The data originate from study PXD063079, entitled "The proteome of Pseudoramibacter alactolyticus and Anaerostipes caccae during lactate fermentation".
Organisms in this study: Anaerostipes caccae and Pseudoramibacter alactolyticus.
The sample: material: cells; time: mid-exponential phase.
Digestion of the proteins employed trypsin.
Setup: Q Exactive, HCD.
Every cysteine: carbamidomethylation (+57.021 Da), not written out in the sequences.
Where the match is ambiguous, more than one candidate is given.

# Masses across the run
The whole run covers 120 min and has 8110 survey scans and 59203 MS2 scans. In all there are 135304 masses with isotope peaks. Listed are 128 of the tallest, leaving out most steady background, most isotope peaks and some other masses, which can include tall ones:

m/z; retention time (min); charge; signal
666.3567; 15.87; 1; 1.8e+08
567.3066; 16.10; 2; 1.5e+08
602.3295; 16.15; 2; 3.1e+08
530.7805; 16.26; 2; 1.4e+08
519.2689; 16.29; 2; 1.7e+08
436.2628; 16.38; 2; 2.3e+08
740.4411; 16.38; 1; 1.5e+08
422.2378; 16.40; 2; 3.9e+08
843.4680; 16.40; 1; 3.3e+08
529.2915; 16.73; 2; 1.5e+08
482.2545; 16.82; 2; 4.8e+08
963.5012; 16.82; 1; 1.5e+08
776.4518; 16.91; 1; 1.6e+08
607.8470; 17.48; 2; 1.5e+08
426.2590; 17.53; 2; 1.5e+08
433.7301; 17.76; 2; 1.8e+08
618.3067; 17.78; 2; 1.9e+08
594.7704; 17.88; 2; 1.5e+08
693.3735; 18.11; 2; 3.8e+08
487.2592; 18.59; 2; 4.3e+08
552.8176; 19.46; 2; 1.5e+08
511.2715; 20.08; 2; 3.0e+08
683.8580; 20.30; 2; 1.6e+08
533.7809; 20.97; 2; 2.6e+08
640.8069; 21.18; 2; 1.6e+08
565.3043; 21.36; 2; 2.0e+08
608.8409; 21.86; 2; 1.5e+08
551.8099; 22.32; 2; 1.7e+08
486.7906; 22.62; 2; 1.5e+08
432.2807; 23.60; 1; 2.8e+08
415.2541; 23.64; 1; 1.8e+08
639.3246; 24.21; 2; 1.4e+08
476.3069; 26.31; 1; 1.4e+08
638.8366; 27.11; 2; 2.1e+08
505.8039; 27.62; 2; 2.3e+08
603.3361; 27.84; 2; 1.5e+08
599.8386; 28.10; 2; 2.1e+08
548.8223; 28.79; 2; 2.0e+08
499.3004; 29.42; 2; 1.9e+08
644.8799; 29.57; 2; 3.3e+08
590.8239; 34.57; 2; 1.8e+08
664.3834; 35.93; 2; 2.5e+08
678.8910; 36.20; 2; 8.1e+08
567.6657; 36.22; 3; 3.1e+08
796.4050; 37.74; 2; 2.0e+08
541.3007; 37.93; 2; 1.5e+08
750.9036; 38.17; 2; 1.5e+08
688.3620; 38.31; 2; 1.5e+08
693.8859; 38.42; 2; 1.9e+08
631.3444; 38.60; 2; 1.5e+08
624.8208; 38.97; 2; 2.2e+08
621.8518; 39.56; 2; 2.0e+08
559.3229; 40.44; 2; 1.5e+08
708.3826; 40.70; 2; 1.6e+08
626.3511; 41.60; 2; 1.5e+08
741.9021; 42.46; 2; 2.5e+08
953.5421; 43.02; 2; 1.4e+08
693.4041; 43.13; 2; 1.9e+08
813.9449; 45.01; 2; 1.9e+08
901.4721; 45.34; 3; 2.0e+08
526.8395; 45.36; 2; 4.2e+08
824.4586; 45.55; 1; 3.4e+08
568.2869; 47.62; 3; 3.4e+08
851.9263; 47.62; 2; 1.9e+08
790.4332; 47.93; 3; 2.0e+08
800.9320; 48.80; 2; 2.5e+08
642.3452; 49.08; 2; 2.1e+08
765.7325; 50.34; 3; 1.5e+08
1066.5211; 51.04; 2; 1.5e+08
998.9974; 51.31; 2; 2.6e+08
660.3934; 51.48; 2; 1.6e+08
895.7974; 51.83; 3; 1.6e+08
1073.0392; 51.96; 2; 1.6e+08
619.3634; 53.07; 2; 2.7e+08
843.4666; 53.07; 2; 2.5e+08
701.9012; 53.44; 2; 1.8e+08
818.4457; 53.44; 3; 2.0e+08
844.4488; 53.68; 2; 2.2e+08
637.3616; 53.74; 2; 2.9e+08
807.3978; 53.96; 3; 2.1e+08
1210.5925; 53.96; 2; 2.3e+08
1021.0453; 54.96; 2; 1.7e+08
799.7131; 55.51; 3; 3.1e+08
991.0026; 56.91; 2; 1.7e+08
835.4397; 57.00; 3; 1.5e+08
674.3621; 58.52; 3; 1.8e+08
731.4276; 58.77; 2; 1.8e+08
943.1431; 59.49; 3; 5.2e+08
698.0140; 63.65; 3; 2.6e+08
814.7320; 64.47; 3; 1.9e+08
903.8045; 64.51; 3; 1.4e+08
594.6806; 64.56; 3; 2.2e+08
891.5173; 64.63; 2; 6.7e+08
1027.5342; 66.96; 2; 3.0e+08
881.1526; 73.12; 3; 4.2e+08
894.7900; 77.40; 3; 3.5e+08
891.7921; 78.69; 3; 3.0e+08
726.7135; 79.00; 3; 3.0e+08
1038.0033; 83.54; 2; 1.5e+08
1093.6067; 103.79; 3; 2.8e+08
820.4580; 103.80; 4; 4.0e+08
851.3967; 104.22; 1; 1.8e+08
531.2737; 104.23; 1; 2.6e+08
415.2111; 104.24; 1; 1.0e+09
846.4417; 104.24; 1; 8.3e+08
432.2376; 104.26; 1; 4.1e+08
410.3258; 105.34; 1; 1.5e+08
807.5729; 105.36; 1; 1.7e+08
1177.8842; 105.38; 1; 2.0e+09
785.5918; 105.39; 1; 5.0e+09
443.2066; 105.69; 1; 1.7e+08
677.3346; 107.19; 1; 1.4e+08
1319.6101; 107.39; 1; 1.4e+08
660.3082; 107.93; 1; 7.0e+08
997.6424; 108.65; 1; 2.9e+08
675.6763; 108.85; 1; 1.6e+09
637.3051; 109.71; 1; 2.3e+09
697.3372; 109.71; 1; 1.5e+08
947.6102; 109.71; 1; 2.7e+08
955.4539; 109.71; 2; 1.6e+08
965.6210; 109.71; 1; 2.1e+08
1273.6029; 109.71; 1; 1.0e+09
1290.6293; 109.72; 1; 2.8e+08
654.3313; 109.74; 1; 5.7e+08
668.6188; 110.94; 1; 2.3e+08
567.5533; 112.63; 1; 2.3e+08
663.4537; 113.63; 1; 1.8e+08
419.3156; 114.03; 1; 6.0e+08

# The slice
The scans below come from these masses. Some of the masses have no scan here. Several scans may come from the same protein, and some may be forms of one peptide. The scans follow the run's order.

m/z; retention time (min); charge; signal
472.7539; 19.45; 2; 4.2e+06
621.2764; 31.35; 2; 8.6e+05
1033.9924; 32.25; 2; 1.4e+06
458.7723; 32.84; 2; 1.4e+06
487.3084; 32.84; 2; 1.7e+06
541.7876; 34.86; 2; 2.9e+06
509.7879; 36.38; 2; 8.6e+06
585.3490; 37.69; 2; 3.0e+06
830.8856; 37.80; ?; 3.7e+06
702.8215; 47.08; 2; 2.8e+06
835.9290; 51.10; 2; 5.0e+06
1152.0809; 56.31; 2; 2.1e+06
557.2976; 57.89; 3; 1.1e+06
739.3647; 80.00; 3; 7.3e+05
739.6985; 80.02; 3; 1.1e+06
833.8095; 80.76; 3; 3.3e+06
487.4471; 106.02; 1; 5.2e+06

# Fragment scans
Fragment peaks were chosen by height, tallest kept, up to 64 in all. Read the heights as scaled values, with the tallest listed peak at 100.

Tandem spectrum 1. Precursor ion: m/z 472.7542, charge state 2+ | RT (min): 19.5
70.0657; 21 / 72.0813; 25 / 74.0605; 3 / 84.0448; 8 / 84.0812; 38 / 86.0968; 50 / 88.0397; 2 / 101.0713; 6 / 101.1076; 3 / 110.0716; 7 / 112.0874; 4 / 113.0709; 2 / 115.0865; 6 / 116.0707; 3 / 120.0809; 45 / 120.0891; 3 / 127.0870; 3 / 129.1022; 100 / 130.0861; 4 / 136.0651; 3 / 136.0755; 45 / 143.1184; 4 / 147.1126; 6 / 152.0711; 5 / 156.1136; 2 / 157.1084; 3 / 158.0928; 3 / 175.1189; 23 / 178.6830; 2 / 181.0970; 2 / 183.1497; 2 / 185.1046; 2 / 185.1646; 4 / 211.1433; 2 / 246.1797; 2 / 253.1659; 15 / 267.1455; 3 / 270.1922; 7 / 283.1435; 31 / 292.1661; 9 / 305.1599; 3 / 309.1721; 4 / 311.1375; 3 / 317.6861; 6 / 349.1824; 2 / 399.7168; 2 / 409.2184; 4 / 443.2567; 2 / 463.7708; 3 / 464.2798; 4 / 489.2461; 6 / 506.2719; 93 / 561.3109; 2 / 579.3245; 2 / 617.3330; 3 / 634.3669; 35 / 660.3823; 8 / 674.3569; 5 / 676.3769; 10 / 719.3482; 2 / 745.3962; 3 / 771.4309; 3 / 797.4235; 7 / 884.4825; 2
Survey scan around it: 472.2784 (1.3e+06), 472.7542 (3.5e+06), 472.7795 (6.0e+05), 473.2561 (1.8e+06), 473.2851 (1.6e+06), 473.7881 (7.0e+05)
Rank 1: FYKPSFR (confidence 90%)
Source protein: Putative ribulokinase (HMP0721_1691, E6MHY6)
Peak assignments:
70.0657; 21 = imm(P) / 72.0813; 25 = unassigned / 74.0605; 3 = unassigned / 84.0448; 8 = unassigned / 84.0812; 38 = imm(K-NH3) / 86.0968; 50 = unassigned / 88.0397; 2 = unassigned / 101.0713; 6 = unassigned / 101.1076; 3 = imm(K) / 110.0716; 7 = unassigned / 112.0874; 4 = imm(R-NH3) / 113.0709; 2 = unassigned / 115.0865; 6 = unassigned / 116.0707; 3 = unassigned / 120.0809; 45 = imm(F) / 120.0891; 3 = unassigned / 127.0870; 3 = unassigned / 129.1022; 100 = unassigned / 130.0861; 4 = unassigned / 136.0651; 3 = unassigned / 136.0755; 45 = imm(Y) / 143.1184; 4 = unassigned / 147.1126; 6 = unassigned / 152.0711; 5 = unassigned / 156.1136; 2 = unassigned / 157.1084; 3 = y1-H2O / 158.0928; 3 = y1-NH3 / 175.1189; 23 = y1 / 178.6830; 2 = unassigned / 181.0970; 2 = unassigned / 183.1497; 2 = unassigned / 185.1046; 2 = unassigned / 185.1646; 4 = unassigned / 211.1433; 2 = unassigned / 246.1797; 2 = unassigned / 253.1659; 15 = unassigned / 267.1455; 3 = unassigned / 270.1922; 7 = unassigned / 283.1435; 31 = a2 / 292.1661; 9 = int. YK / 305.1599; 3 = y2-NH3 / 309.1721; 4 = y5-NH3++ / 311.1375; 3 = b2 / 317.6861; 6 = y5++ / 349.1824; 2 = unassigned / 399.7168; 2 = unassigned / 409.2184; 4 = y3 / 443.2567; 2 = unassigned / 463.7708; 3 = unassigned / 464.2798; 4 = unassigned / 489.2461; 6 = y4-NH3 / 506.2719; 93 = y4 / 561.3109; 2 = unassigned / 579.3245; 2 = unassigned / 617.3330; 3 = y5-NH3 / 634.3669; 35 = y5 / 660.3823; 8 = unassigned / 674.3569; 5 = unassigned / 676.3769; 10 = unassigned / 719.3482; 2 = unassigned / 745.3962; 3 = unassigned / 771.4309; 3 = unassigned / 797.4235; 7 = y6 / 884.4825; 2 = unassigned

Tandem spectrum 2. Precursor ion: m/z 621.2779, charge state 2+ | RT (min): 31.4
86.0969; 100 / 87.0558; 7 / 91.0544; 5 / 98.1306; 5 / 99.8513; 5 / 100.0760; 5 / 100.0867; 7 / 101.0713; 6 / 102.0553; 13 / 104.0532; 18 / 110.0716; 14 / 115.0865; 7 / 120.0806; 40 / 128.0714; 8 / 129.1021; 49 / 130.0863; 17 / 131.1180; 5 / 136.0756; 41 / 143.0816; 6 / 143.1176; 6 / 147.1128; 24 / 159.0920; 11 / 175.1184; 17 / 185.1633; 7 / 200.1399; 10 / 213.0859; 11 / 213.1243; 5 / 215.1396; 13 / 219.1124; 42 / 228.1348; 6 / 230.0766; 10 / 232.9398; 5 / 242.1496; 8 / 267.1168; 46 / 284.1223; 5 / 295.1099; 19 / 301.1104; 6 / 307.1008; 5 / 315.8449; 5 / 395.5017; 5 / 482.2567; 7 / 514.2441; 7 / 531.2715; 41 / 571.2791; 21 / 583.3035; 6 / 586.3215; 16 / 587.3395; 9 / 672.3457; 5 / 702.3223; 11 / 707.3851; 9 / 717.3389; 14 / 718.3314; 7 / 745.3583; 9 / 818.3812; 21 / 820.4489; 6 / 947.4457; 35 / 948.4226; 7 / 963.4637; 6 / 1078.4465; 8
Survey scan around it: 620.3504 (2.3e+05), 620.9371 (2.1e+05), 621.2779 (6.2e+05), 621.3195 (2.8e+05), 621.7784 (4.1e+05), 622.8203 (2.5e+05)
Rank 1: YMETWPQMR (confidence 75%)
Source protein: Putative ribulokinase (HMP0721_1691, E6MHY6), if the peptide is right
Peak assignments:
86.0969; 100 = unassigned / 87.0558; 7 = unassigned / 91.0544; 5 = unassigned / 98.1306; 5 = unassigned / 99.8513; 5 = unassigned / 100.0760; 5 = unassigned / 100.0867; 7 = unassigned / 101.0713; 6 = imm(Q) / 102.0553; 13 = imm(E) / 104.0532; 18 = imm(M) / 110.0716; 14 = unassigned / 115.0865; 7 = unassigned / 120.0806; 40 = unassigned / 128.0714; 8 = unassigned / 129.1021; 49 = unassigned / 130.0863; 17 = unassigned / 131.1180; 5 = unassigned / 136.0756; 41 = imm(Y) / 143.0816; 6 = unassigned / 143.1176; 6 = unassigned / 147.1128; 24 = unassigned / 159.0920; 11 = imm(W) / 175.1184; 17 = y1 / 185.1633; 7 = unassigned / 200.1399; 10 = unassigned / 213.0859; 11 = unassigned / 213.1243; 5 = unassigned / 215.1396; 13 = unassigned / 219.1124; 42 = unassigned / 228.1348; 6 = unassigned / 230.0766; 10 = unassigned / 232.9398; 5 = unassigned / 242.1496; 8 = unassigned / 267.1168; 46 = a2 / 284.1223; 5 = unassigned / 295.1099; 19 = b2 / 301.1104; 6 = unassigned / 307.1008; 5 = unassigned / 315.8449; 5 = unassigned / 395.5017; 5 = unassigned / 482.2567; 7 = unassigned / 514.2441; 7 = y4-NH3 / 531.2715; 41 = y4 / 571.2791; 21 = unassigned / 583.3035; 6 = unassigned / 586.3215; 16 = unassigned / 587.3395; 9 = unassigned / 672.3457; 5 = unassigned / 702.3223; 11 = unassigned / 707.3851; 9 = unassigned / 717.3389; 14 = y5 / 718.3314; 7 = unassigned / 745.3583; 9 = unassigned / 818.3812; 21 = unassigned / 820.4489; 6 = unassigned / 947.4457; 35 = y7 / 948.4226; 7 = unassigned / 963.4637; 6 = unassigned / 1078.4465; 8 = unassigned

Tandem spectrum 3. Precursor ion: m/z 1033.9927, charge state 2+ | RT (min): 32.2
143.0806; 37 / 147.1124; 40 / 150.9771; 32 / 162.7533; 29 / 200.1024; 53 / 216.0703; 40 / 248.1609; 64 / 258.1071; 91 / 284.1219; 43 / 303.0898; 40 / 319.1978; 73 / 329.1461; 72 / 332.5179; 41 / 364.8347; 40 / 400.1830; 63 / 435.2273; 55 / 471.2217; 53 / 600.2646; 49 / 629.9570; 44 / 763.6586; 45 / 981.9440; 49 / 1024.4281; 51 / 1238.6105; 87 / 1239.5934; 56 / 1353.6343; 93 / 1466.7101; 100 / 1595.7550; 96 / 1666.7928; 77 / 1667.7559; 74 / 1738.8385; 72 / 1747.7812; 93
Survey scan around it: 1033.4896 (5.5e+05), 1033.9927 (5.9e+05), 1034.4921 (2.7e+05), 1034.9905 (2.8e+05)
Rank 1: AAGEAAEIDEIRDQYDATK selected as M+1 (confidence 99%)
Source protein: Putative ribulokinase (HMP0721_1691, E6MHY6)
Peak assignments:
143.0806; 37 = b2 / 147.1124; 40 = y1 / 150.9771; 32 = unassigned / 162.7533; 29 = unassigned / 200.1024; 53 = b3 / 216.0703; 40 = unassigned / 248.1609; 64 = y2 / 258.1071; 91 = int. AGE / 284.1219; 43 = unassigned / 303.0898; 40 = unassigned / 319.1978; 73 = y3 / 329.1461; 72 = b4 / 332.5179; 41 = unassigned / 364.8347; 40 = unassigned / 400.1830; 63 = b5 / 435.2273; 55 = unassigned / 471.2217; 53 = b6 / 600.2646; 49 = b7 / 629.9570; 44 = unassigned / 763.6586; 45 = unassigned / 981.9440; 49 = unassigned / 1024.4281; 51 = unassigned / 1238.6105; 87 = y10 / 1239.5934; 56 = unassigned / 1353.6343; 93 = y11 / 1466.7101; 100 = y12 / 1595.7550; 96 = y13 / 1666.7928; 77 = y14 / 1667.7559; 74 = unassigned / 1738.8385; 72 = unassigned / 1747.7812; 93 = b16

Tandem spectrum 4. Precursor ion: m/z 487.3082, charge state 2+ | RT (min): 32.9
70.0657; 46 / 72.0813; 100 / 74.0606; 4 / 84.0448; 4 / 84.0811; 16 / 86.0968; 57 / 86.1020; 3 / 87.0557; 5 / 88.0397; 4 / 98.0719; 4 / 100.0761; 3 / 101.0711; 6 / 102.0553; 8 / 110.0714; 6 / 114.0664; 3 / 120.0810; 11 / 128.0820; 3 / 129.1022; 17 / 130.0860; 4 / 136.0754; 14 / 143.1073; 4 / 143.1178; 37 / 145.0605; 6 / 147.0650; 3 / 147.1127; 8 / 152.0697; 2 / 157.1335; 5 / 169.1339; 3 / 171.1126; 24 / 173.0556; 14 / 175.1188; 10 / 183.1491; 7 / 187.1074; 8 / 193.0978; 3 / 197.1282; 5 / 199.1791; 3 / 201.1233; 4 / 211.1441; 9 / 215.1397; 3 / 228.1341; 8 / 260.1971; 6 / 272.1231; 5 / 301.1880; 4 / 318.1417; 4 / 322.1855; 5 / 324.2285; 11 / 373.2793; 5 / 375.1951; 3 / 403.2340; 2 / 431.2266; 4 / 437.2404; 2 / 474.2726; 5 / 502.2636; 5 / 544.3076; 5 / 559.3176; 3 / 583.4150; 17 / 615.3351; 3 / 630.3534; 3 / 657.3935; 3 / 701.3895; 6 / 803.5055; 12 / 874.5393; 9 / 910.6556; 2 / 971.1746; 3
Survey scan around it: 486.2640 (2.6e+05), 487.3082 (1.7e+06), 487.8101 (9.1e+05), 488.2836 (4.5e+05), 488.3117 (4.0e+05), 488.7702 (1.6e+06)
Rank 1: VAGYPIILK (confidence 95%)
Source protein: Pyruvate carboxylase (pyc, E6ME66)
Peak assignments:
70.0657; 46 = imm(P) / 72.0813; 100 = imm(V) / 74.0606; 4 = unassigned / 84.0448; 4 = unassigned / 84.0811; 16 = imm(K-NH3) / 86.0968; 57 = imm(L/I) / 86.1020; 3 = unassigned / 87.0557; 5 = unassigned / 88.0397; 4 = unassigned / 98.0719; 4 = unassigned / 100.0761; 3 = unassigned / 101.0711; 6 = unassigned / 102.0553; 8 = unassigned / 110.0714; 6 = unassigned / 114.0664; 3 = unassigned / 120.0810; 11 = unassigned / 128.0820; 3 = unassigned / 129.1022; 17 = y1-H2O / 130.0860; 4 = y1-NH3 / 136.0754; 14 = imm(Y) / 143.1073; 4 = unassigned / 143.1178; 37 = a2 / 145.0605; 6 = unassigned / 147.0650; 3 = unassigned / 147.1127; 8 = y1 / 152.0697; 2 = unassigned / 157.1335; 5 = unassigned / 169.1339; 3 = unassigned / 171.1126; 24 = b2 / 173.0556; 14 = unassigned / 175.1188; 10 = unassigned / 183.1491; 7 = int. PI-CO / 187.1074; 8 = unassigned / 193.0978; 3 = unassigned / 197.1282; 5 = unassigned / 199.1791; 3 = unassigned / 201.1233; 4 = unassigned / 211.1441; 9 = int. PI / 215.1397; 3 = unassigned / 228.1341; 8 = b3 / 260.1971; 6 = y2 / 272.1231; 5 = unassigned / 301.1880; 4 = unassigned / 318.1417; 4 = int. GYP / 322.1855; 5 = unassigned / 324.2285; 11 = int. PII / 373.2793; 5 = y3 / 375.1951; 3 = unassigned / 403.2340; 2 = unassigned / 431.2266; 4 = int. GYPI / 437.2404; 2 = unassigned / 474.2726; 5 = unassigned / 502.2636; 5 = unassigned / 544.3076; 5 = unassigned / 559.3176; 3 = unassigned / 583.4150; 17 = y5 / 615.3351; 3 = unassigned / 630.3534; 3 = unassigned / 657.3935; 3 = unassigned / 701.3895; 6 = unassigned / 803.5055; 12 = y7 / 874.5393; 9 = y8 / 910.6556; 2 = unassigned / 971.1746; 3 = unassigned

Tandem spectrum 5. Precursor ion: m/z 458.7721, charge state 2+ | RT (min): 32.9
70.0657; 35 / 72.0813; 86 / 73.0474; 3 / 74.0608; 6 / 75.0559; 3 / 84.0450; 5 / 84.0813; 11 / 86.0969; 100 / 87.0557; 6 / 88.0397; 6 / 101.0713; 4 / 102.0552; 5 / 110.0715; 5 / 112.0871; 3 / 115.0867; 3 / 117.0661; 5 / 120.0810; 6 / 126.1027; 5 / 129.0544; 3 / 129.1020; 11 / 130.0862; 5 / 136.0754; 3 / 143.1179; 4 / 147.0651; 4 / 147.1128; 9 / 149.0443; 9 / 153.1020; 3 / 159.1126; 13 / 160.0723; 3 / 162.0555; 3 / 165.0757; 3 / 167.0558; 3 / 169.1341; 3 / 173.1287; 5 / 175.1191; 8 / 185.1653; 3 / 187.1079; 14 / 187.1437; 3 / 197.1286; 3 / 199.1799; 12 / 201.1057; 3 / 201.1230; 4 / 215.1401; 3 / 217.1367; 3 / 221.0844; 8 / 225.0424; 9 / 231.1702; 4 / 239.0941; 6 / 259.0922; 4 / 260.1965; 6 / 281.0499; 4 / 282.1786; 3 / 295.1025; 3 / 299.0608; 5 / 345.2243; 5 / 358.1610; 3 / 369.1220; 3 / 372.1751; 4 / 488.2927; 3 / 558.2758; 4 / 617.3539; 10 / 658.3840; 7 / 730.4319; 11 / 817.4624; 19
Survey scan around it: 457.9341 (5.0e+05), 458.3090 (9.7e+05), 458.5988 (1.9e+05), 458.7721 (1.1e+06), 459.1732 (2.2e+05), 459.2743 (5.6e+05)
Rank 1: VSIEEVLK (confidence 98%)
Source protein: Pyruvate carboxylase (pyc, E6ME66)
Peak assignments:
70.0657; 35 = unassigned / 72.0813; 86 = imm(V) / 73.0474; 3 = unassigned / 74.0608; 6 = unassigned / 75.0559; 3 = unassigned / 84.0450; 5 = imm(E-H2O) / 84.0813; 11 = imm(K-NH3) / 86.0969; 100 = imm(L/I) / 87.0557; 6 = unassigned / 88.0397; 6 = unassigned / 101.0713; 4 = unassigned / 102.0552; 5 = imm(E) / 110.0715; 5 = unassigned / 112.0871; 3 = unassigned / 115.0867; 3 = unassigned / 117.0661; 5 = unassigned / 120.0810; 6 = unassigned / 126.1027; 5 = unassigned / 129.0544; 3 = unassigned / 129.1020; 11 = y1-H2O / 130.0862; 5 = y1-NH3 / 136.0754; 3 = unassigned / 143.1179; 4 = unassigned / 147.0651; 4 = unassigned / 147.1128; 9 = y1 / 149.0443; 9 = unassigned / 153.1020; 3 = unassigned / 159.1126; 13 = a2 / 160.0723; 3 = unassigned / 162.0555; 3 = unassigned / 165.0757; 3 = unassigned / 167.0558; 3 = unassigned / 169.1341; 3 = unassigned / 173.1287; 5 = int. SI-CO / 175.1191; 8 = unassigned / 185.1653; 3 = unassigned / 187.1079; 14 = b2 / 187.1437; 3 = unassigned / 197.1286; 3 = unassigned / 199.1799; 12 = unassigned / 201.1057; 3 = unassigned / 201.1230; 4 = int. SI / 215.1401; 3 = unassigned / 217.1367; 3 = unassigned / 221.0844; 8 = unassigned / 225.0424; 9 = unassigned / 231.1702; 4 = unassigned / 239.0941; 6 = unassigned / 259.0922; 4 = int. EE / 260.1965; 6 = y2 / 281.0499; 4 = unassigned / 282.1786; 3 = b3-H2O / 295.1025; 3 = unassigned / 299.0608; 5 = unassigned / 345.2243; 5 = unassigned / 358.1610; 3 = int. EEV / 369.1220; 3 = unassigned / 372.1751; 4 = int. IEE / 488.2927; 3 = unassigned / 558.2758; 4 = b5 / 617.3539; 10 = y5 / 658.3840; 7 = unassigned / 730.4319; 11 = y6 / 817.4624; 19 = y7

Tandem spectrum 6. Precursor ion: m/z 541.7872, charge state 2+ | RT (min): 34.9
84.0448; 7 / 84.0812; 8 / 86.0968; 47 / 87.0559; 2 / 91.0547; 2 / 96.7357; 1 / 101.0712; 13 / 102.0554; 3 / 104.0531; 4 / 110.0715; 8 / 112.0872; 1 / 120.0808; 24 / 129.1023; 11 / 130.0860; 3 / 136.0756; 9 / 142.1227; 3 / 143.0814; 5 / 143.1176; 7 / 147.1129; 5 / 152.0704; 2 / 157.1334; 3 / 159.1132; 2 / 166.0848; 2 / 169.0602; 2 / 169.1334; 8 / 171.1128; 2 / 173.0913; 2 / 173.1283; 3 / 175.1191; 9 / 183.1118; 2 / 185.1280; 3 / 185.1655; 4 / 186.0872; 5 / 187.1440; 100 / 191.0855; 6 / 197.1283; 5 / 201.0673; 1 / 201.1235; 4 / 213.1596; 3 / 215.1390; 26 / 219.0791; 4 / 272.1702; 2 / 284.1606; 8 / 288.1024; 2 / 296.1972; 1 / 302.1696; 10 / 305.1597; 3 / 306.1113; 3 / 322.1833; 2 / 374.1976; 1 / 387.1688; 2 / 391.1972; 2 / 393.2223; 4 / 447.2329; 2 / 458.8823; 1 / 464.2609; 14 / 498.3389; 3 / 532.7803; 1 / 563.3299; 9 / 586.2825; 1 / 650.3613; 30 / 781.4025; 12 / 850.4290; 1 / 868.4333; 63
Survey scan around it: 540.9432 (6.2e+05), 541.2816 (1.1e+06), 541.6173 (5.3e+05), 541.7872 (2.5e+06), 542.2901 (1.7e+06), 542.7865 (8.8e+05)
Rank 1: TLSMSVAAFR (confidence 99%)
Source protein: Putative ribulokinase (HMP0721_1691, E6MHY6)
Peak assignments:
84.0448; 7 = unassigned / 84.0812; 8 = unassigned / 86.0968; 47 = imm(L/I) / 87.0559; 2 = unassigned / 91.0547; 2 = unassigned / 96.7357; 1 = unassigned / 101.0712; 13 = unassigned / 102.0554; 3 = unassigned / 104.0531; 4 = imm(M) / 110.0715; 8 = unassigned / 112.0872; 1 = imm(R-NH3) / 120.0808; 24 = imm(F) / 129.1023; 11 = unassigned / 130.0860; 3 = unassigned / 136.0756; 9 = unassigned / 142.1227; 3 = unassigned / 143.0814; 5 = int. AA / 143.1176; 7 = int. VA-CO / 147.1129; 5 = unassigned / 152.0704; 2 = unassigned / 157.1334; 3 = unassigned / 159.1132; 2 = unassigned / 166.0848; 2 = unassigned / 169.0602; 2 = unassigned / 169.1334; 8 = unassigned / 171.1128; 2 = int. VA / 173.0913; 2 = unassigned / 173.1283; 3 = int. LS-CO / 175.1191; 9 = y1 / 183.1118; 2 = int. LS-H2O / 185.1280; 3 = unassigned / 185.1655; 4 = unassigned / 186.0872; 5 = unassigned / 187.1440; 100 = a2 / 191.0855; 6 = int. SM-CO / 197.1283; 5 = b2-H2O / 201.0673; 1 = int. SM-H2O / 201.1235; 4 = int. LS / 213.1596; 3 = unassigned / 215.1390; 26 = b2 / 219.0791; 4 = int. SM / 272.1702; 2 = unassigned / 284.1606; 8 = b3-H2O / 288.1024; 2 = int. SMS-H2O / 296.1972; 1 = unassigned / 302.1696; 10 = b3 / 305.1597; 3 = y2-NH3 / 306.1113; 3 = int. SMS / 322.1833; 2 = y2 / 374.1976; 1 = unassigned / 387.1688; 2 = unassigned / 391.1972; 2 = unassigned / 393.2223; 4 = y3 / 447.2329; 2 = y4-NH3 / 458.8823; 1 = unassigned / 464.2609; 14 = y4 / 498.3389; 3 = unassigned / 532.7803; 1 = prec-H2O++ / 563.3299; 9 = y5 / 586.2825; 1 = unassigned / 650.3613; 30 = y6 / 781.4025; 12 = y7 / 850.4290; 1 = y8-H2O / 868.4333; 63 = y8

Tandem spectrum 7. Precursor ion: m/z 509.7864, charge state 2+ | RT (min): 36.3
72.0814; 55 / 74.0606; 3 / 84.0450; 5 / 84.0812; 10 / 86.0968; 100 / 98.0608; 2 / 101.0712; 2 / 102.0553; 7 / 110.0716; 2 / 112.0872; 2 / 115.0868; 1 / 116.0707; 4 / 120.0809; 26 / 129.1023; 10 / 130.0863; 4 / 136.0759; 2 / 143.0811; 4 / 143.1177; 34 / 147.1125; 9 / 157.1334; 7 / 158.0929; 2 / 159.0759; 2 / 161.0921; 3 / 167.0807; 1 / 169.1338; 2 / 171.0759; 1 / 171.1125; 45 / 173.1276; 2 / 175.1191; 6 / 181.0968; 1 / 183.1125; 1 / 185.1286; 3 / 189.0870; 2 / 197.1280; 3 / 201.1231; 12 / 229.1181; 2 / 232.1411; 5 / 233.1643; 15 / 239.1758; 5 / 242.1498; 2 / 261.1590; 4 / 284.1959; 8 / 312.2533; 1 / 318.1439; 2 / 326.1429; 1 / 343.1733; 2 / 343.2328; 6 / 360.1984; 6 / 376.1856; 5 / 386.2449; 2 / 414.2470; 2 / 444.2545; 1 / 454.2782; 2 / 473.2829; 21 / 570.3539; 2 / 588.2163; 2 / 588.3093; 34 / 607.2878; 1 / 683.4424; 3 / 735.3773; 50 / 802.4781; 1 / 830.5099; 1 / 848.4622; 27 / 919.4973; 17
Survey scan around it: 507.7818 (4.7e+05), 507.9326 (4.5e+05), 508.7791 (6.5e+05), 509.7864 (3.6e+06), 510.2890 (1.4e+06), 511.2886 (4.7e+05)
Rank 1: VALFDLQGR (confidence 99%)
Source protein: Putative ribulokinase (HMP0721_1691, E6MHY6)
Peak assignments:
72.0814; 55 = imm(V) / 74.0606; 3 = unassigned / 84.0450; 5 = imm(Q-NH3) / 84.0812; 10 = unassigned / 86.0968; 100 = imm(L/I) / 98.0608; 2 = unassigned / 101.0712; 2 = imm(Q) / 102.0553; 7 = unassigned / 110.0716; 2 = unassigned / 112.0872; 2 = imm(R-NH3) / 115.0868; 1 = unassigned / 116.0707; 4 = unassigned / 120.0809; 26 = imm(F) / 129.1023; 10 = unassigned / 130.0863; 4 = unassigned / 136.0759; 2 = unassigned / 143.0811; 4 = unassigned / 143.1177; 34 = a2 / 147.1125; 9 = unassigned / 157.1334; 7 = int. AL-CO / 158.0929; 2 = y1-NH3 / 159.0759; 2 = unassigned / 161.0921; 3 = unassigned / 167.0807; 1 = unassigned / 169.1338; 2 = unassigned / 171.0759; 1 = unassigned / 171.1125; 45 = b2 / 173.1276; 2 = unassigned / 175.1191; 6 = y1 / 181.0968; 1 = unassigned / 183.1125; 1 = unassigned / 185.1286; 3 = int. AL / 189.0870; 2 = unassigned / 197.1280; 3 = unassigned / 201.1231; 12 = int. DL-CO / 229.1181; 2 = int. DL / 232.1411; 5 = y2 / 233.1643; 15 = int. LF-CO / 239.1758; 5 = unassigned / 242.1498; 2 = int. LQ / 261.1590; 4 = int. LF / 284.1959; 8 = b3 / 312.2533; 1 = unassigned / 318.1439; 2 = unassigned / 326.1429; 1 = unassigned / 343.1733; 2 = y3-NH3 / 343.2328; 6 = unassigned / 360.1984; 6 = y3 / 376.1856; 5 = int. LFD / 386.2449; 2 = unassigned / 414.2470; 2 = unassigned / 444.2545; 1 = unassigned / 454.2782; 2 = unassigned / 473.2829; 21 = y4 / 570.3539; 2 = unassigned / 588.2163; 2 = unassigned / 588.3093; 34 = y5 / 607.2878; 1 = unassigned / 683.4424; 3 = unassigned / 735.3773; 50 = y6 / 802.4781; 1 = unassigned / 830.5099; 1 = unassigned / 848.4622; 27 = y7 / 919.4973; 17 = y8

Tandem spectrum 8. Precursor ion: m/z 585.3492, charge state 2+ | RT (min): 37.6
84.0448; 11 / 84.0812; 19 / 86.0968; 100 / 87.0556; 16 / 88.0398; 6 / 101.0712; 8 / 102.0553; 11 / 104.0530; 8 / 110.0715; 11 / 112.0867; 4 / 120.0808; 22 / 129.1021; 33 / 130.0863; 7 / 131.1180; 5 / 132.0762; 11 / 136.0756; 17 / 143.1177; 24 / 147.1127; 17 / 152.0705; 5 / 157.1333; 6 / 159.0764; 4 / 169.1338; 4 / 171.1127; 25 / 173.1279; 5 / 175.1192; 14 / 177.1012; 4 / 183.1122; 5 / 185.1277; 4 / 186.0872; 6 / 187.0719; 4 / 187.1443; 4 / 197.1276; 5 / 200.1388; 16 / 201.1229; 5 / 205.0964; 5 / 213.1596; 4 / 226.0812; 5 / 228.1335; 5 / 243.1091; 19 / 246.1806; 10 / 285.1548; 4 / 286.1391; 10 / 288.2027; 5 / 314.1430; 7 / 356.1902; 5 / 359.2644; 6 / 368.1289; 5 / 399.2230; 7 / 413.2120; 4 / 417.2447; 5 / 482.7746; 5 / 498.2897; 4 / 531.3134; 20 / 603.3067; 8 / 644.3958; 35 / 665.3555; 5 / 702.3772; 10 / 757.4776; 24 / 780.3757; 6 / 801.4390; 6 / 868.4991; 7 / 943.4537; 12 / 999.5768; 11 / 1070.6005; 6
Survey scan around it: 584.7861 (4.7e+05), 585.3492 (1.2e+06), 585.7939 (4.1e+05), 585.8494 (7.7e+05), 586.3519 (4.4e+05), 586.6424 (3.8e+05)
Rank 1: VANQLLGDIVK (confidence 99%)
Source protein: Pyruvate carboxylase (pyc, E6ME66)
Peak assignments:
84.0448; 11 = imm(Q-NH3) / 84.0812; 19 = imm(K-NH3) / 86.0968; 100 = imm(L/I) / 87.0556; 16 = imm(N) / 88.0398; 6 = imm(D) / 101.0712; 8 = imm(Q) / 102.0553; 11 = unassigned / 104.0530; 8 = unassigned / 110.0715; 11 = unassigned / 112.0867; 4 = unassigned / 120.0808; 22 = unassigned / 129.1021; 33 = y1-H2O / 130.0863; 7 = y1-NH3 / 131.1180; 5 = unassigned / 132.0762; 11 = unassigned / 136.0756; 17 = unassigned / 143.1177; 24 = a2 / 147.1127; 17 = y1 / 152.0705; 5 = unassigned / 157.1333; 6 = unassigned / 159.0764; 4 = unassigned / 169.1338; 4 = unassigned / 171.1127; 25 = b2 / 173.1279; 5 = unassigned / 175.1192; 14 = unassigned / 177.1012; 4 = unassigned / 183.1122; 5 = unassigned / 185.1277; 4 = unassigned / 186.0872; 6 = int. AN / 187.0719; 4 = unassigned / 187.1443; 4 = unassigned / 197.1276; 5 = unassigned / 200.1388; 16 = unassigned / 201.1229; 5 = unassigned / 205.0964; 5 = unassigned / 213.1596; 4 = int. IV / 226.0812; 5 = unassigned / 228.1335; 5 = unassigned / 243.1091; 19 = int. NQ / 246.1806; 10 = y2 / 285.1548; 4 = b3 / 286.1391; 10 = int. LGD / 288.2027; 5 = unassigned / 314.1430; 7 = int. ANQ / 356.1902; 5 = int. NQL / 359.2644; 6 = y3 / 368.1289; 5 = unassigned / 399.2230; 7 = int. LLGD / 413.2120; 4 = b4 / 417.2447; 5 = unassigned / 482.7746; 5 = unassigned / 498.2897; 4 = unassigned / 531.3134; 20 = y5 / 603.3067; 8 = unassigned / 644.3958; 35 = y6 / 665.3555; 5 = unassigned / 702.3772; 10 = unassigned / 757.4776; 24 = y7 / 780.3757; 6 = unassigned / 801.4390; 6 = unassigned / 868.4991; 7 = y8-NH3 / 943.4537; 12 = unassigned / 999.5768; 11 = y9 / 1070.6005; 6 = y10

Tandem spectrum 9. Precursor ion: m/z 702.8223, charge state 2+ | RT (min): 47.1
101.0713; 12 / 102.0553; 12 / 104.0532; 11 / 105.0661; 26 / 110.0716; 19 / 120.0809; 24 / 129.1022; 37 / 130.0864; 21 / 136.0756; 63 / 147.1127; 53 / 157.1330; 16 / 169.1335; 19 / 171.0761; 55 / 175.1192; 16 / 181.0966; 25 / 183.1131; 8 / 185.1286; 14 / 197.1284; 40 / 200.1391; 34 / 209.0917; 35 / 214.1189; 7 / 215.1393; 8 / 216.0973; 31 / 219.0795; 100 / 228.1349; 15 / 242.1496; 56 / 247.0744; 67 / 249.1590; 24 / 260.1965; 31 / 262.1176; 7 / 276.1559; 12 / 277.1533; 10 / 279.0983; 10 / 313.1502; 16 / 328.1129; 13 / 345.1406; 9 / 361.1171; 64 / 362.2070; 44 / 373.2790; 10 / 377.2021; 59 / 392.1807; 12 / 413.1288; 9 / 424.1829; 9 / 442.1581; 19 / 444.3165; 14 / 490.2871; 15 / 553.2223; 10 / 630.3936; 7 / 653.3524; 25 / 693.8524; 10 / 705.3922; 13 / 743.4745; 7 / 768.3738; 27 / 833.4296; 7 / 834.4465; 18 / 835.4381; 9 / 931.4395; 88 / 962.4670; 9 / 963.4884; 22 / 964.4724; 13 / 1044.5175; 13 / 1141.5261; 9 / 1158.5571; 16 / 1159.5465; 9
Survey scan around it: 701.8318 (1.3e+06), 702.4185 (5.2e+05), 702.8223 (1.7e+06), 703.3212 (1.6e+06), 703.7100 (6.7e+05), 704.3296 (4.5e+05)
Rank 1: DMNIYDYITEK (confidence 99%)
Source protein: Putative ribulokinase (HMP0721_1691, E6MHY6)
Peak assignments:
101.0713; 12 = unassigned / 102.0553; 12 = imm(E) / 104.0532; 11 = imm(M) / 105.0661; 26 = unassigned / 110.0716; 19 = unassigned / 120.0809; 24 = unassigned / 129.1022; 37 = y1-H2O / 130.0864; 21 = y1-NH3 / 136.0756; 63 = imm(Y) / 147.1127; 53 = y1 / 157.1330; 16 = unassigned / 169.1335; 19 = unassigned / 171.0761; 55 = unassigned / 175.1192; 16 = unassigned / 181.0966; 25 = unassigned / 183.1131; 8 = unassigned / 185.1286; 14 = unassigned / 197.1284; 40 = int. IT-H2O / 200.1391; 34 = int. NI-CO / 209.0917; 35 = unassigned / 214.1189; 7 = unassigned / 215.1393; 8 = int. IT / 216.0973; 31 = unassigned / 219.0795; 100 = a2 / 228.1349; 15 = int. NI / 242.1496; 56 = unassigned / 247.0744; 67 = b2 / 249.1590; 24 = int. IY-CO / 260.1965; 31 = unassigned / 262.1176; 7 = unassigned / 276.1559; 12 = y2 / 277.1533; 10 = int. IY / 279.0983; 10 = int. YD / 313.1502; 16 = unassigned / 328.1129; 13 = unassigned / 345.1406; 9 = unassigned / 361.1171; 64 = b3 / 362.2070; 44 = unassigned / 373.2790; 10 = unassigned / 377.2021; 59 = y3 / 392.1807; 12 = int. IYD / 413.1288; 9 = unassigned / 424.1829; 9 = unassigned / 442.1581; 19 = int. YDY / 444.3165; 14 = unassigned / 490.2871; 15 = y4 / 553.2223; 10 = unassigned / 630.3936; 7 = unassigned / 653.3524; 25 = y5 / 693.8524; 10 = unassigned / 705.3922; 13 = unassigned / 743.4745; 7 = unassigned / 768.3738; 27 = y6 / 833.4296; 7 = unassigned / 834.4465; 18 = unassigned / 835.4381; 9 = unassigned / 931.4395; 88 = y7 / 962.4670; 9 = unassigned / 963.4884; 22 = unassigned / 964.4724; 13 = unassigned / 1044.5175; 13 = y8 / 1141.5261; 9 = unassigned / 1158.5571; 16 = y9 / 1159.5465; 9 = unassigned

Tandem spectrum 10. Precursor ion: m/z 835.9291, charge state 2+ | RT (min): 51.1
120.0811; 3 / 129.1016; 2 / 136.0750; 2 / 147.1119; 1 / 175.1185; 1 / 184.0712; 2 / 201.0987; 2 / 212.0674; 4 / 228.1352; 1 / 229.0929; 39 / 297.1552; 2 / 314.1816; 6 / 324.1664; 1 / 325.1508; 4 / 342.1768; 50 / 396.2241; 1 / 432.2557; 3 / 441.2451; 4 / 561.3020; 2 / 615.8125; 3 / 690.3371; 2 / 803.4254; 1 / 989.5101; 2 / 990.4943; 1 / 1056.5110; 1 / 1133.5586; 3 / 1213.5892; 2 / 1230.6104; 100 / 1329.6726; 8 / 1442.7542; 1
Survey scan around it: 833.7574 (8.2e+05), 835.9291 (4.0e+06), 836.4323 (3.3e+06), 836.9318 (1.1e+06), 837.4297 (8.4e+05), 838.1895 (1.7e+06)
Rank 1: NNLVPGSWLEEAVSR (confidence 99%)
Source protein: Putative ribulokinase (HMP0721_1691, E6MHY6)
Peak assignments:
120.0811; 3 = unassigned / 129.1016; 2 = unassigned / 136.0750; 2 = unassigned / 147.1119; 1 = unassigned / 175.1185; 1 = y1 / 184.0712; 2 = unassigned / 201.0987; 2 = a2 / 212.0674; 4 = b2-NH3 / 228.1352; 1 = int. NL / 229.0929; 39 = b2 / 297.1552; 2 = unassigned / 314.1816; 6 = a3 / 324.1664; 1 = b3-H2O / 325.1508; 4 = b3-NH3 / 342.1768; 50 = b3 / 396.2241; 1 = unassigned / 432.2557; 3 = y4 / 441.2451; 4 = b4 / 561.3020; 2 = y5 / 615.8125; 3 = y11++ / 690.3371; 2 = y6 / 803.4254; 1 = y7 / 989.5101; 2 = y8 / 990.4943; 1 = unassigned / 1056.5110; 1 = unassigned / 1133.5586; 3 = y10 / 1213.5892; 2 = y11-NH3 / 1230.6104; 100 = y11 / 1329.6726; 8 = y12 / 1442.7542; 1 = y13

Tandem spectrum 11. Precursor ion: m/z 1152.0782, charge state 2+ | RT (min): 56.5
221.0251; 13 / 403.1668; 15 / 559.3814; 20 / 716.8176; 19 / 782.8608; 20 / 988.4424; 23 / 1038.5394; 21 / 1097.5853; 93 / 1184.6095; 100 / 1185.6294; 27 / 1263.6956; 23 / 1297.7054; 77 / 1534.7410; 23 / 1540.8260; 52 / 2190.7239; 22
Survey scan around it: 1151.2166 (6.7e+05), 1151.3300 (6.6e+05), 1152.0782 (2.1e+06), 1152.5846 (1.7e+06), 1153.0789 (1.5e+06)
Rank 1: LDGGN(deam)GFTGSVISPYYDSLLVK (confidence 60%)
Source protein: Pyruvate carboxylase (pyc, E6ME66), if the peptide is right
Peak assignments:
221.0251; 13 = unassigned / 403.1668; 15 = unassigned / 559.3814; 20 = y5 / 716.8176; 19 = unassigned / 782.8608; 20 = unassigned / 988.4424; 23 = b11-H2O / 1038.5394; 21 = unassigned / 1097.5853; 93 = y9 / 1184.6095; 100 = y10 / 1185.6294; 27 = unassigned / 1263.6956; 23 = unassigned / 1297.7054; 77 = y11 / 1534.7410; 23 = unassigned / 1540.8260; 52 = y14 / 2190.7239; 22 = unassigned

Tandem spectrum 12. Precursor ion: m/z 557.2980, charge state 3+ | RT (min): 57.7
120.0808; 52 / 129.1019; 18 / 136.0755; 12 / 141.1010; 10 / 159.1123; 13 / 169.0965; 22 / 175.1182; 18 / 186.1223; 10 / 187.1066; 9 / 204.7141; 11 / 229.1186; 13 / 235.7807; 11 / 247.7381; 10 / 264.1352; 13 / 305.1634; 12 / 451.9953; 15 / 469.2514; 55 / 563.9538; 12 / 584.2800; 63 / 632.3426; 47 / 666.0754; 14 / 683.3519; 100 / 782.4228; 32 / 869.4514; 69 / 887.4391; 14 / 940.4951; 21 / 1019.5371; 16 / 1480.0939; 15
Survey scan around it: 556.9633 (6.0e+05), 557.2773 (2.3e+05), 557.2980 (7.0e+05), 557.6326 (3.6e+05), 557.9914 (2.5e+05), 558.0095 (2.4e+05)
Rank 1: GKDLAFPASVVDFFR selected as M+1 (confidence 99%)
Source protein: Pyruvate carboxylase (pyc, E6ME66)
Peak assignments:
120.0808; 52 = imm(F) / 129.1019; 18 = unassigned / 136.0755; 12 = unassigned / 141.1010; 10 = unassigned / 159.1123; 13 = int. SV-CO / 169.0965; 22 = b2-NH3 / 175.1182; 18 = y1 / 186.1223; 10 = b2 / 187.1066; 9 = int. SV / 204.7141; 11 = unassigned / 229.1186; 13 = int. DL / 235.7807; 11 = unassigned / 247.7381; 10 = unassigned / 264.1352; 13 = unassigned / 305.1634; 12 = y2-NH3 / 451.9953; 15 = unassigned / 469.2514; 55 = y3 / 563.9538; 12 = unassigned / 584.2800; 63 = y4 / 632.3426; 47 = b6 / 666.0754; 14 = unassigned / 683.3519; 100 = y5 / 782.4228; 32 = y6 / 869.4514; 69 = y7 / 887.4391; 14 = unassigned / 940.4951; 21 = y8 / 1019.5371; 16 = y9-H2O / 1480.0939; 15 = unassigned

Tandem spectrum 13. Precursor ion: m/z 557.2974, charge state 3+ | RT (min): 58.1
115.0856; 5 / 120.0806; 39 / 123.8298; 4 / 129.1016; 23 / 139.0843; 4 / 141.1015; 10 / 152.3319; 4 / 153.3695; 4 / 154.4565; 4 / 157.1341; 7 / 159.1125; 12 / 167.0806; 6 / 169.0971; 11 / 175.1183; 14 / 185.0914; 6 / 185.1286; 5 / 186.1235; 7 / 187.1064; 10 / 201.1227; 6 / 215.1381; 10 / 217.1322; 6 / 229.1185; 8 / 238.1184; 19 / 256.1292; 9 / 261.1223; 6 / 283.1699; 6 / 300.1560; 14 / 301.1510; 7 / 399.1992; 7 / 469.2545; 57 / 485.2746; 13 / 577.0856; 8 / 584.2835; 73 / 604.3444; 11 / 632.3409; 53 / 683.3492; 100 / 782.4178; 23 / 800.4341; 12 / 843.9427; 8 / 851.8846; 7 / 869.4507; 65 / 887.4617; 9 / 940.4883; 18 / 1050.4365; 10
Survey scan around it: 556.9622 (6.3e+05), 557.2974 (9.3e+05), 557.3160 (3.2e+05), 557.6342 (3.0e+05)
Rank 1: GKDLAFPASVVDFFR selected as M+1 (confidence 99%)
Source protein: Pyruvate carboxylase (pyc, E6ME66)
Peak assignments:
115.0856; 5 = unassigned / 120.0806; 39 = imm(F) / 123.8298; 4 = unassigned / 129.1016; 23 = unassigned / 139.0843; 4 = unassigned / 141.1015; 10 = unassigned / 152.3319; 4 = unassigned / 153.3695; 4 = unassigned / 154.4565; 4 = unassigned / 157.1341; 7 = int. LA-CO / 159.1125; 12 = int. SV-CO / 167.0806; 6 = unassigned / 169.0971; 11 = b2-NH3 / 175.1183; 14 = y1 / 185.0914; 6 = unassigned / 185.1286; 5 = int. LA / 186.1235; 7 = b2 / 187.1064; 10 = int. SV / 201.1227; 6 = int. DL-CO / 215.1381; 10 = unassigned / 217.1322; 6 = unassigned / 229.1185; 8 = int. DL / 238.1184; 19 = int. PAS-H2O / 256.1292; 9 = int. PAS / 261.1223; 6 = unassigned / 283.1699; 6 = unassigned / 300.1560; 14 = int. DLA / 301.1510; 7 = b3 / 399.1992; 7 = unassigned / 469.2545; 57 = y3 / 485.2746; 13 = b5 / 577.0856; 8 = unassigned / 584.2835; 73 = y4 / 604.3444; 11 = a6 / 632.3409; 53 = b6 / 683.3492; 100 = y5 / 782.4178; 23 = y6 / 800.4341; 12 = b8 / 843.9427; 8 = unassigned / 851.8846; 7 = unassigned / 869.4507; 65 = y7 / 887.4617; 9 = b9 / 940.4883; 18 = y8 / 1050.4365; 10 = unassigned

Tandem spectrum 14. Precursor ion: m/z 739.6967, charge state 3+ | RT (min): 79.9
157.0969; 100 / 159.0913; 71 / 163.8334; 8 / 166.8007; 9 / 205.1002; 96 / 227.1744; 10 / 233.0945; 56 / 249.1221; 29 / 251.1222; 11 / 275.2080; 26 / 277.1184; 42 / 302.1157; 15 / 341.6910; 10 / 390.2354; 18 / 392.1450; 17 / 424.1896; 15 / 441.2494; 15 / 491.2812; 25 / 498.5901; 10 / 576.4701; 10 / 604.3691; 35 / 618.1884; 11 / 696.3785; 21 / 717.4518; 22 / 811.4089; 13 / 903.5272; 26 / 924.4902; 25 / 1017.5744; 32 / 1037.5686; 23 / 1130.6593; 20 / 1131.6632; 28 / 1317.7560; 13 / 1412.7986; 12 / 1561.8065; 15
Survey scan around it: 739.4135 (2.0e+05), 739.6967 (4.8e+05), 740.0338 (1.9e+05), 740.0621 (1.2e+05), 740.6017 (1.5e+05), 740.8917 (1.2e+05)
Rank 1: TMFEFEDWLNWILTDKK selected as M+1 (confidence 99%)
Source protein: Putative ribulokinase (HMP0721_1691, E6MHY6)
Peak assignments:
157.0969; 100 = unassigned / 159.0913; 71 = imm(W) / 163.8334; 8 = unassigned / 166.8007; 9 = unassigned / 205.1002; 96 = a2 / 227.1744; 10 = int. IL / 233.0945; 56 = b2 / 249.1221; 29 = int. FE-CO / 251.1222; 11 = unassigned / 275.2080; 26 = y2 / 277.1184; 42 = int. FE / 302.1157; 15 = int. DW / 341.6910; 10 = unassigned / 390.2354; 18 = y3 / 392.1450; 17 = int. FED / 424.1896; 15 = int. FEF / 441.2494; 15 = unassigned / 491.2812; 25 = y4 / 498.5901; 10 = unassigned / 576.4701; 10 = unassigned / 604.3691; 35 = y5 / 618.1884; 11 = unassigned / 696.3785; 21 = unassigned / 717.4518; 22 = y6 / 811.4089; 13 = unassigned / 903.5272; 26 = y7 / 924.4902; 25 = unassigned / 1017.5744; 32 = y8 / 1037.5686; 23 = unassigned / 1130.6593; 20 = y9 / 1131.6632; 28 = y9 iso1 / 1317.7560; 13 = unassigned / 1412.7986; 12 = unassigned / 1561.8065; 15 = unassigned

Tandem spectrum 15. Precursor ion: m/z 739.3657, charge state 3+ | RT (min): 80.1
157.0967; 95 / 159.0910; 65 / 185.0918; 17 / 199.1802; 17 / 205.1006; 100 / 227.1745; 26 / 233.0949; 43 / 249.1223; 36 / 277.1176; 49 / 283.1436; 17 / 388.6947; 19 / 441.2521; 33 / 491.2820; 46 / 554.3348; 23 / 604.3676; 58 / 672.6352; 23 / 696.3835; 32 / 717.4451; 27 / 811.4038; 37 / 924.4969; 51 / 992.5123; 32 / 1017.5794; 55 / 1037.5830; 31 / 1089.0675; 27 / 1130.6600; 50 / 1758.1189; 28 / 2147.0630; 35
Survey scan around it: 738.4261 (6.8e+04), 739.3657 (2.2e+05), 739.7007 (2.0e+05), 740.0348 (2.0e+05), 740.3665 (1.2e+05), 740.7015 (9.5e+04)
Rank 1: TMFEFEDWLNWILTDKK (confidence 90%)
Source protein: Putative ribulokinase (HMP0721_1691, E6MHY6)
Peak assignments:
157.0967; 95 = unassigned / 159.0910; 65 = imm(W) / 185.0918; 17 = unassigned / 199.1802; 17 = int. IL-CO / 205.1006; 100 = a2 / 227.1745; 26 = int. IL / 233.0949; 43 = b2 / 249.1223; 36 = int. FE-CO / 277.1176; 49 = int. FE / 283.1436; 17 = unassigned / 388.6947; 19 = unassigned / 441.2521; 33 = unassigned / 491.2820; 46 = y4 / 554.3348; 23 = unassigned / 604.3676; 58 = y5 / 672.6352; 23 = unassigned / 696.3835; 32 = unassigned / 717.4451; 27 = y6 / 811.4038; 37 = unassigned / 924.4969; 51 = unassigned / 992.5123; 32 = y15++ / 1017.5794; 55 = y8 / 1037.5830; 31 = unassigned / 1089.0675; 27 = unassigned / 1130.6600; 50 = y9 / 1758.1189; 28 = unassigned / 2147.0630; 35 = unassigned

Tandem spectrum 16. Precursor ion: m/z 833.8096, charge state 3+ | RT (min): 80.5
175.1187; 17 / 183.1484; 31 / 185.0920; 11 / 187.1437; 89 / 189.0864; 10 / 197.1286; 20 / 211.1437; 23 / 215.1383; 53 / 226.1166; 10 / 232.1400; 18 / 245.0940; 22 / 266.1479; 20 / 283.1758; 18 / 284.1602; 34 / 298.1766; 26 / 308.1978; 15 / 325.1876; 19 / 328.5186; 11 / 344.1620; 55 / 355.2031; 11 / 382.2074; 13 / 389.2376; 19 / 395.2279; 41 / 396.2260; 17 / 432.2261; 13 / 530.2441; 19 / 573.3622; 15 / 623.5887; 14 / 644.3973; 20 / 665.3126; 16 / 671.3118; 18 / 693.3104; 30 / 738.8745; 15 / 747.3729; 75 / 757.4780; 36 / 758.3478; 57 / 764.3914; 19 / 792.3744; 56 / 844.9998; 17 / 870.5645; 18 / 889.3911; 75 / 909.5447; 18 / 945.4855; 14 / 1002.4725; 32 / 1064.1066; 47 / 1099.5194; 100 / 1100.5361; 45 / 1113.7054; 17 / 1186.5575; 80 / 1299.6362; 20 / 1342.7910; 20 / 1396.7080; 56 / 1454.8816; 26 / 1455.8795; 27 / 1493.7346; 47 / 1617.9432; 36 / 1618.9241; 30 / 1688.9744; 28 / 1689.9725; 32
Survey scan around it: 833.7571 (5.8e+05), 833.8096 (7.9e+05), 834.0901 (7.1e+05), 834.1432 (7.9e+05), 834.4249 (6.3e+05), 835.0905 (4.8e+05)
Rank 1: ITSAGGPVQAYLDIDKIIALALEK (confidence 90%)
Source protein: Pyruvate carboxylase (pyc, E6ME66)
Peak assignments:
175.1187; 17 = unassigned / 183.1484; 31 = unassigned / 185.0920; 11 = unassigned / 187.1437; 89 = a2 / 189.0864; 10 = unassigned / 197.1286; 20 = b2-H2O / 211.1437; 23 = unassigned / 215.1383; 53 = b2 / 226.1166; 10 = unassigned / 232.1400; 18 = unassigned / 245.0940; 22 = unassigned / 266.1479; 20 = unassigned / 283.1758; 18 = unassigned / 284.1602; 34 = b3-H2O / 298.1766; 26 = unassigned / 308.1978; 15 = unassigned / 325.1876; 19 = int. PVQ / 328.5186; 11 = unassigned / 344.1620; 55 = unassigned / 355.2031; 11 = b4-H2O / 382.2074; 13 = int. GPVQ / 389.2376; 19 = y3 / 395.2279; 41 = unassigned / 396.2260; 17 = int. PVQA / 432.2261; 13 = unassigned / 530.2441; 19 = unassigned / 573.3622; 15 = y5 / 623.5887; 14 = unassigned / 644.3973; 20 = y6 / 665.3126; 16 = unassigned / 671.3118; 18 = unassigned / 693.3104; 30 = unassigned / 738.8745; 15 = unassigned / 747.3729; 75 = unassigned / 757.4780; 36 = y7 / 758.3478; 57 = unassigned / 764.3914; 19 = unassigned / 792.3744; 56 = unassigned / 844.9998; 17 = y15++ / 870.5645; 18 = y8 / 889.3911; 75 = unassigned / 909.5447; 18 = unassigned / 945.4855; 14 = unassigned / 1002.4725; 32 = unassigned / 1064.1066; 47 = y20++ / 1099.5194; 100 = unassigned / 1100.5361; 45 = unassigned / 1113.7054; 17 = y10 / 1186.5575; 80 = unassigned / 1299.6362; 20 = unassigned / 1342.7910; 20 = unassigned / 1396.7080; 56 = unassigned / 1454.8816; 26 = y13 / 1455.8795; 27 = y13 iso1 / 1493.7346; 47 = unassigned / 1617.9432; 36 = y14 / 1618.9241; 30 = unassigned / 1688.9744; 28 = y15 / 1689.9725; 32 = y15 iso1

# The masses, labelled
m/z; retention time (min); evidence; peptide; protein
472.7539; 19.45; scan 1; FYKPSFR; Putative ribulokinase (E6MHY6)
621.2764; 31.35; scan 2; YMETWPQMR (uncertain); Putative ribulokinase (E6MHY6), if the peptide is right
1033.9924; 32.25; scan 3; AAGEAAEIDEIRDQYDATK selected as M+1; Putative ribulokinase (E6MHY6)
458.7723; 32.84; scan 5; VSIEEVLK; pyc
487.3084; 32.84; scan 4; VAGYPIILK; pyc
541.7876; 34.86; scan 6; TLSMSVAAFR; Putative ribulokinase (E6MHY6)
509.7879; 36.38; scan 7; VALFDLQGR; Putative ribulokinase (E6MHY6)
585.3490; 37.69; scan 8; VANQLLGDIVK; pyc
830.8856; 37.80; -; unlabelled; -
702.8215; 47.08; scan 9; DMNIYDYITEK; Putative ribulokinase (E6MHY6)
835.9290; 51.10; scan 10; NNLVPGSWLEEAVSR; Putative ribulokinase (E6MHY6)
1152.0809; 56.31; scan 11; LDGGN(deam)GFTGSVISPYYDSLLVK (uncertain); pyc, if the peptide is right
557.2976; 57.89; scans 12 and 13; GKDLAFPASVVDFFR selected as M+1; pyc
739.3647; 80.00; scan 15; TMFEFEDWLNWILTDKK; Putative ribulokinase (E6MHY6)
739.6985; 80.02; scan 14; TMFEFEDWLNWILTDKK selected as M+1; Putative ribulokinase (E6MHY6)
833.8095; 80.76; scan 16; ITSAGGPVQAYLDIDKIIALALEK; pyc
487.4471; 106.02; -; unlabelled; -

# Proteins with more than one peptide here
- Scans 1, 3, 6, 7, 9, 10, 14 and 15: 7 peptides of Putative ribulokinase (HMP0721_1691, E6MHY6). These scans cover residues 17-25, 106-131, 155-181 and 314-339 of its 523 residues. Scan 2 may belong here too.
- Scans 4, 5, 8, 12, 13 and 16: 5 peptides of Pyruvate carboxylase (pyc, E6ME66). These scans cover residues 53-76, 153-161, 656-663, 861-871 and 900-914 of its 1145 residues. Scan 11 may belong here too.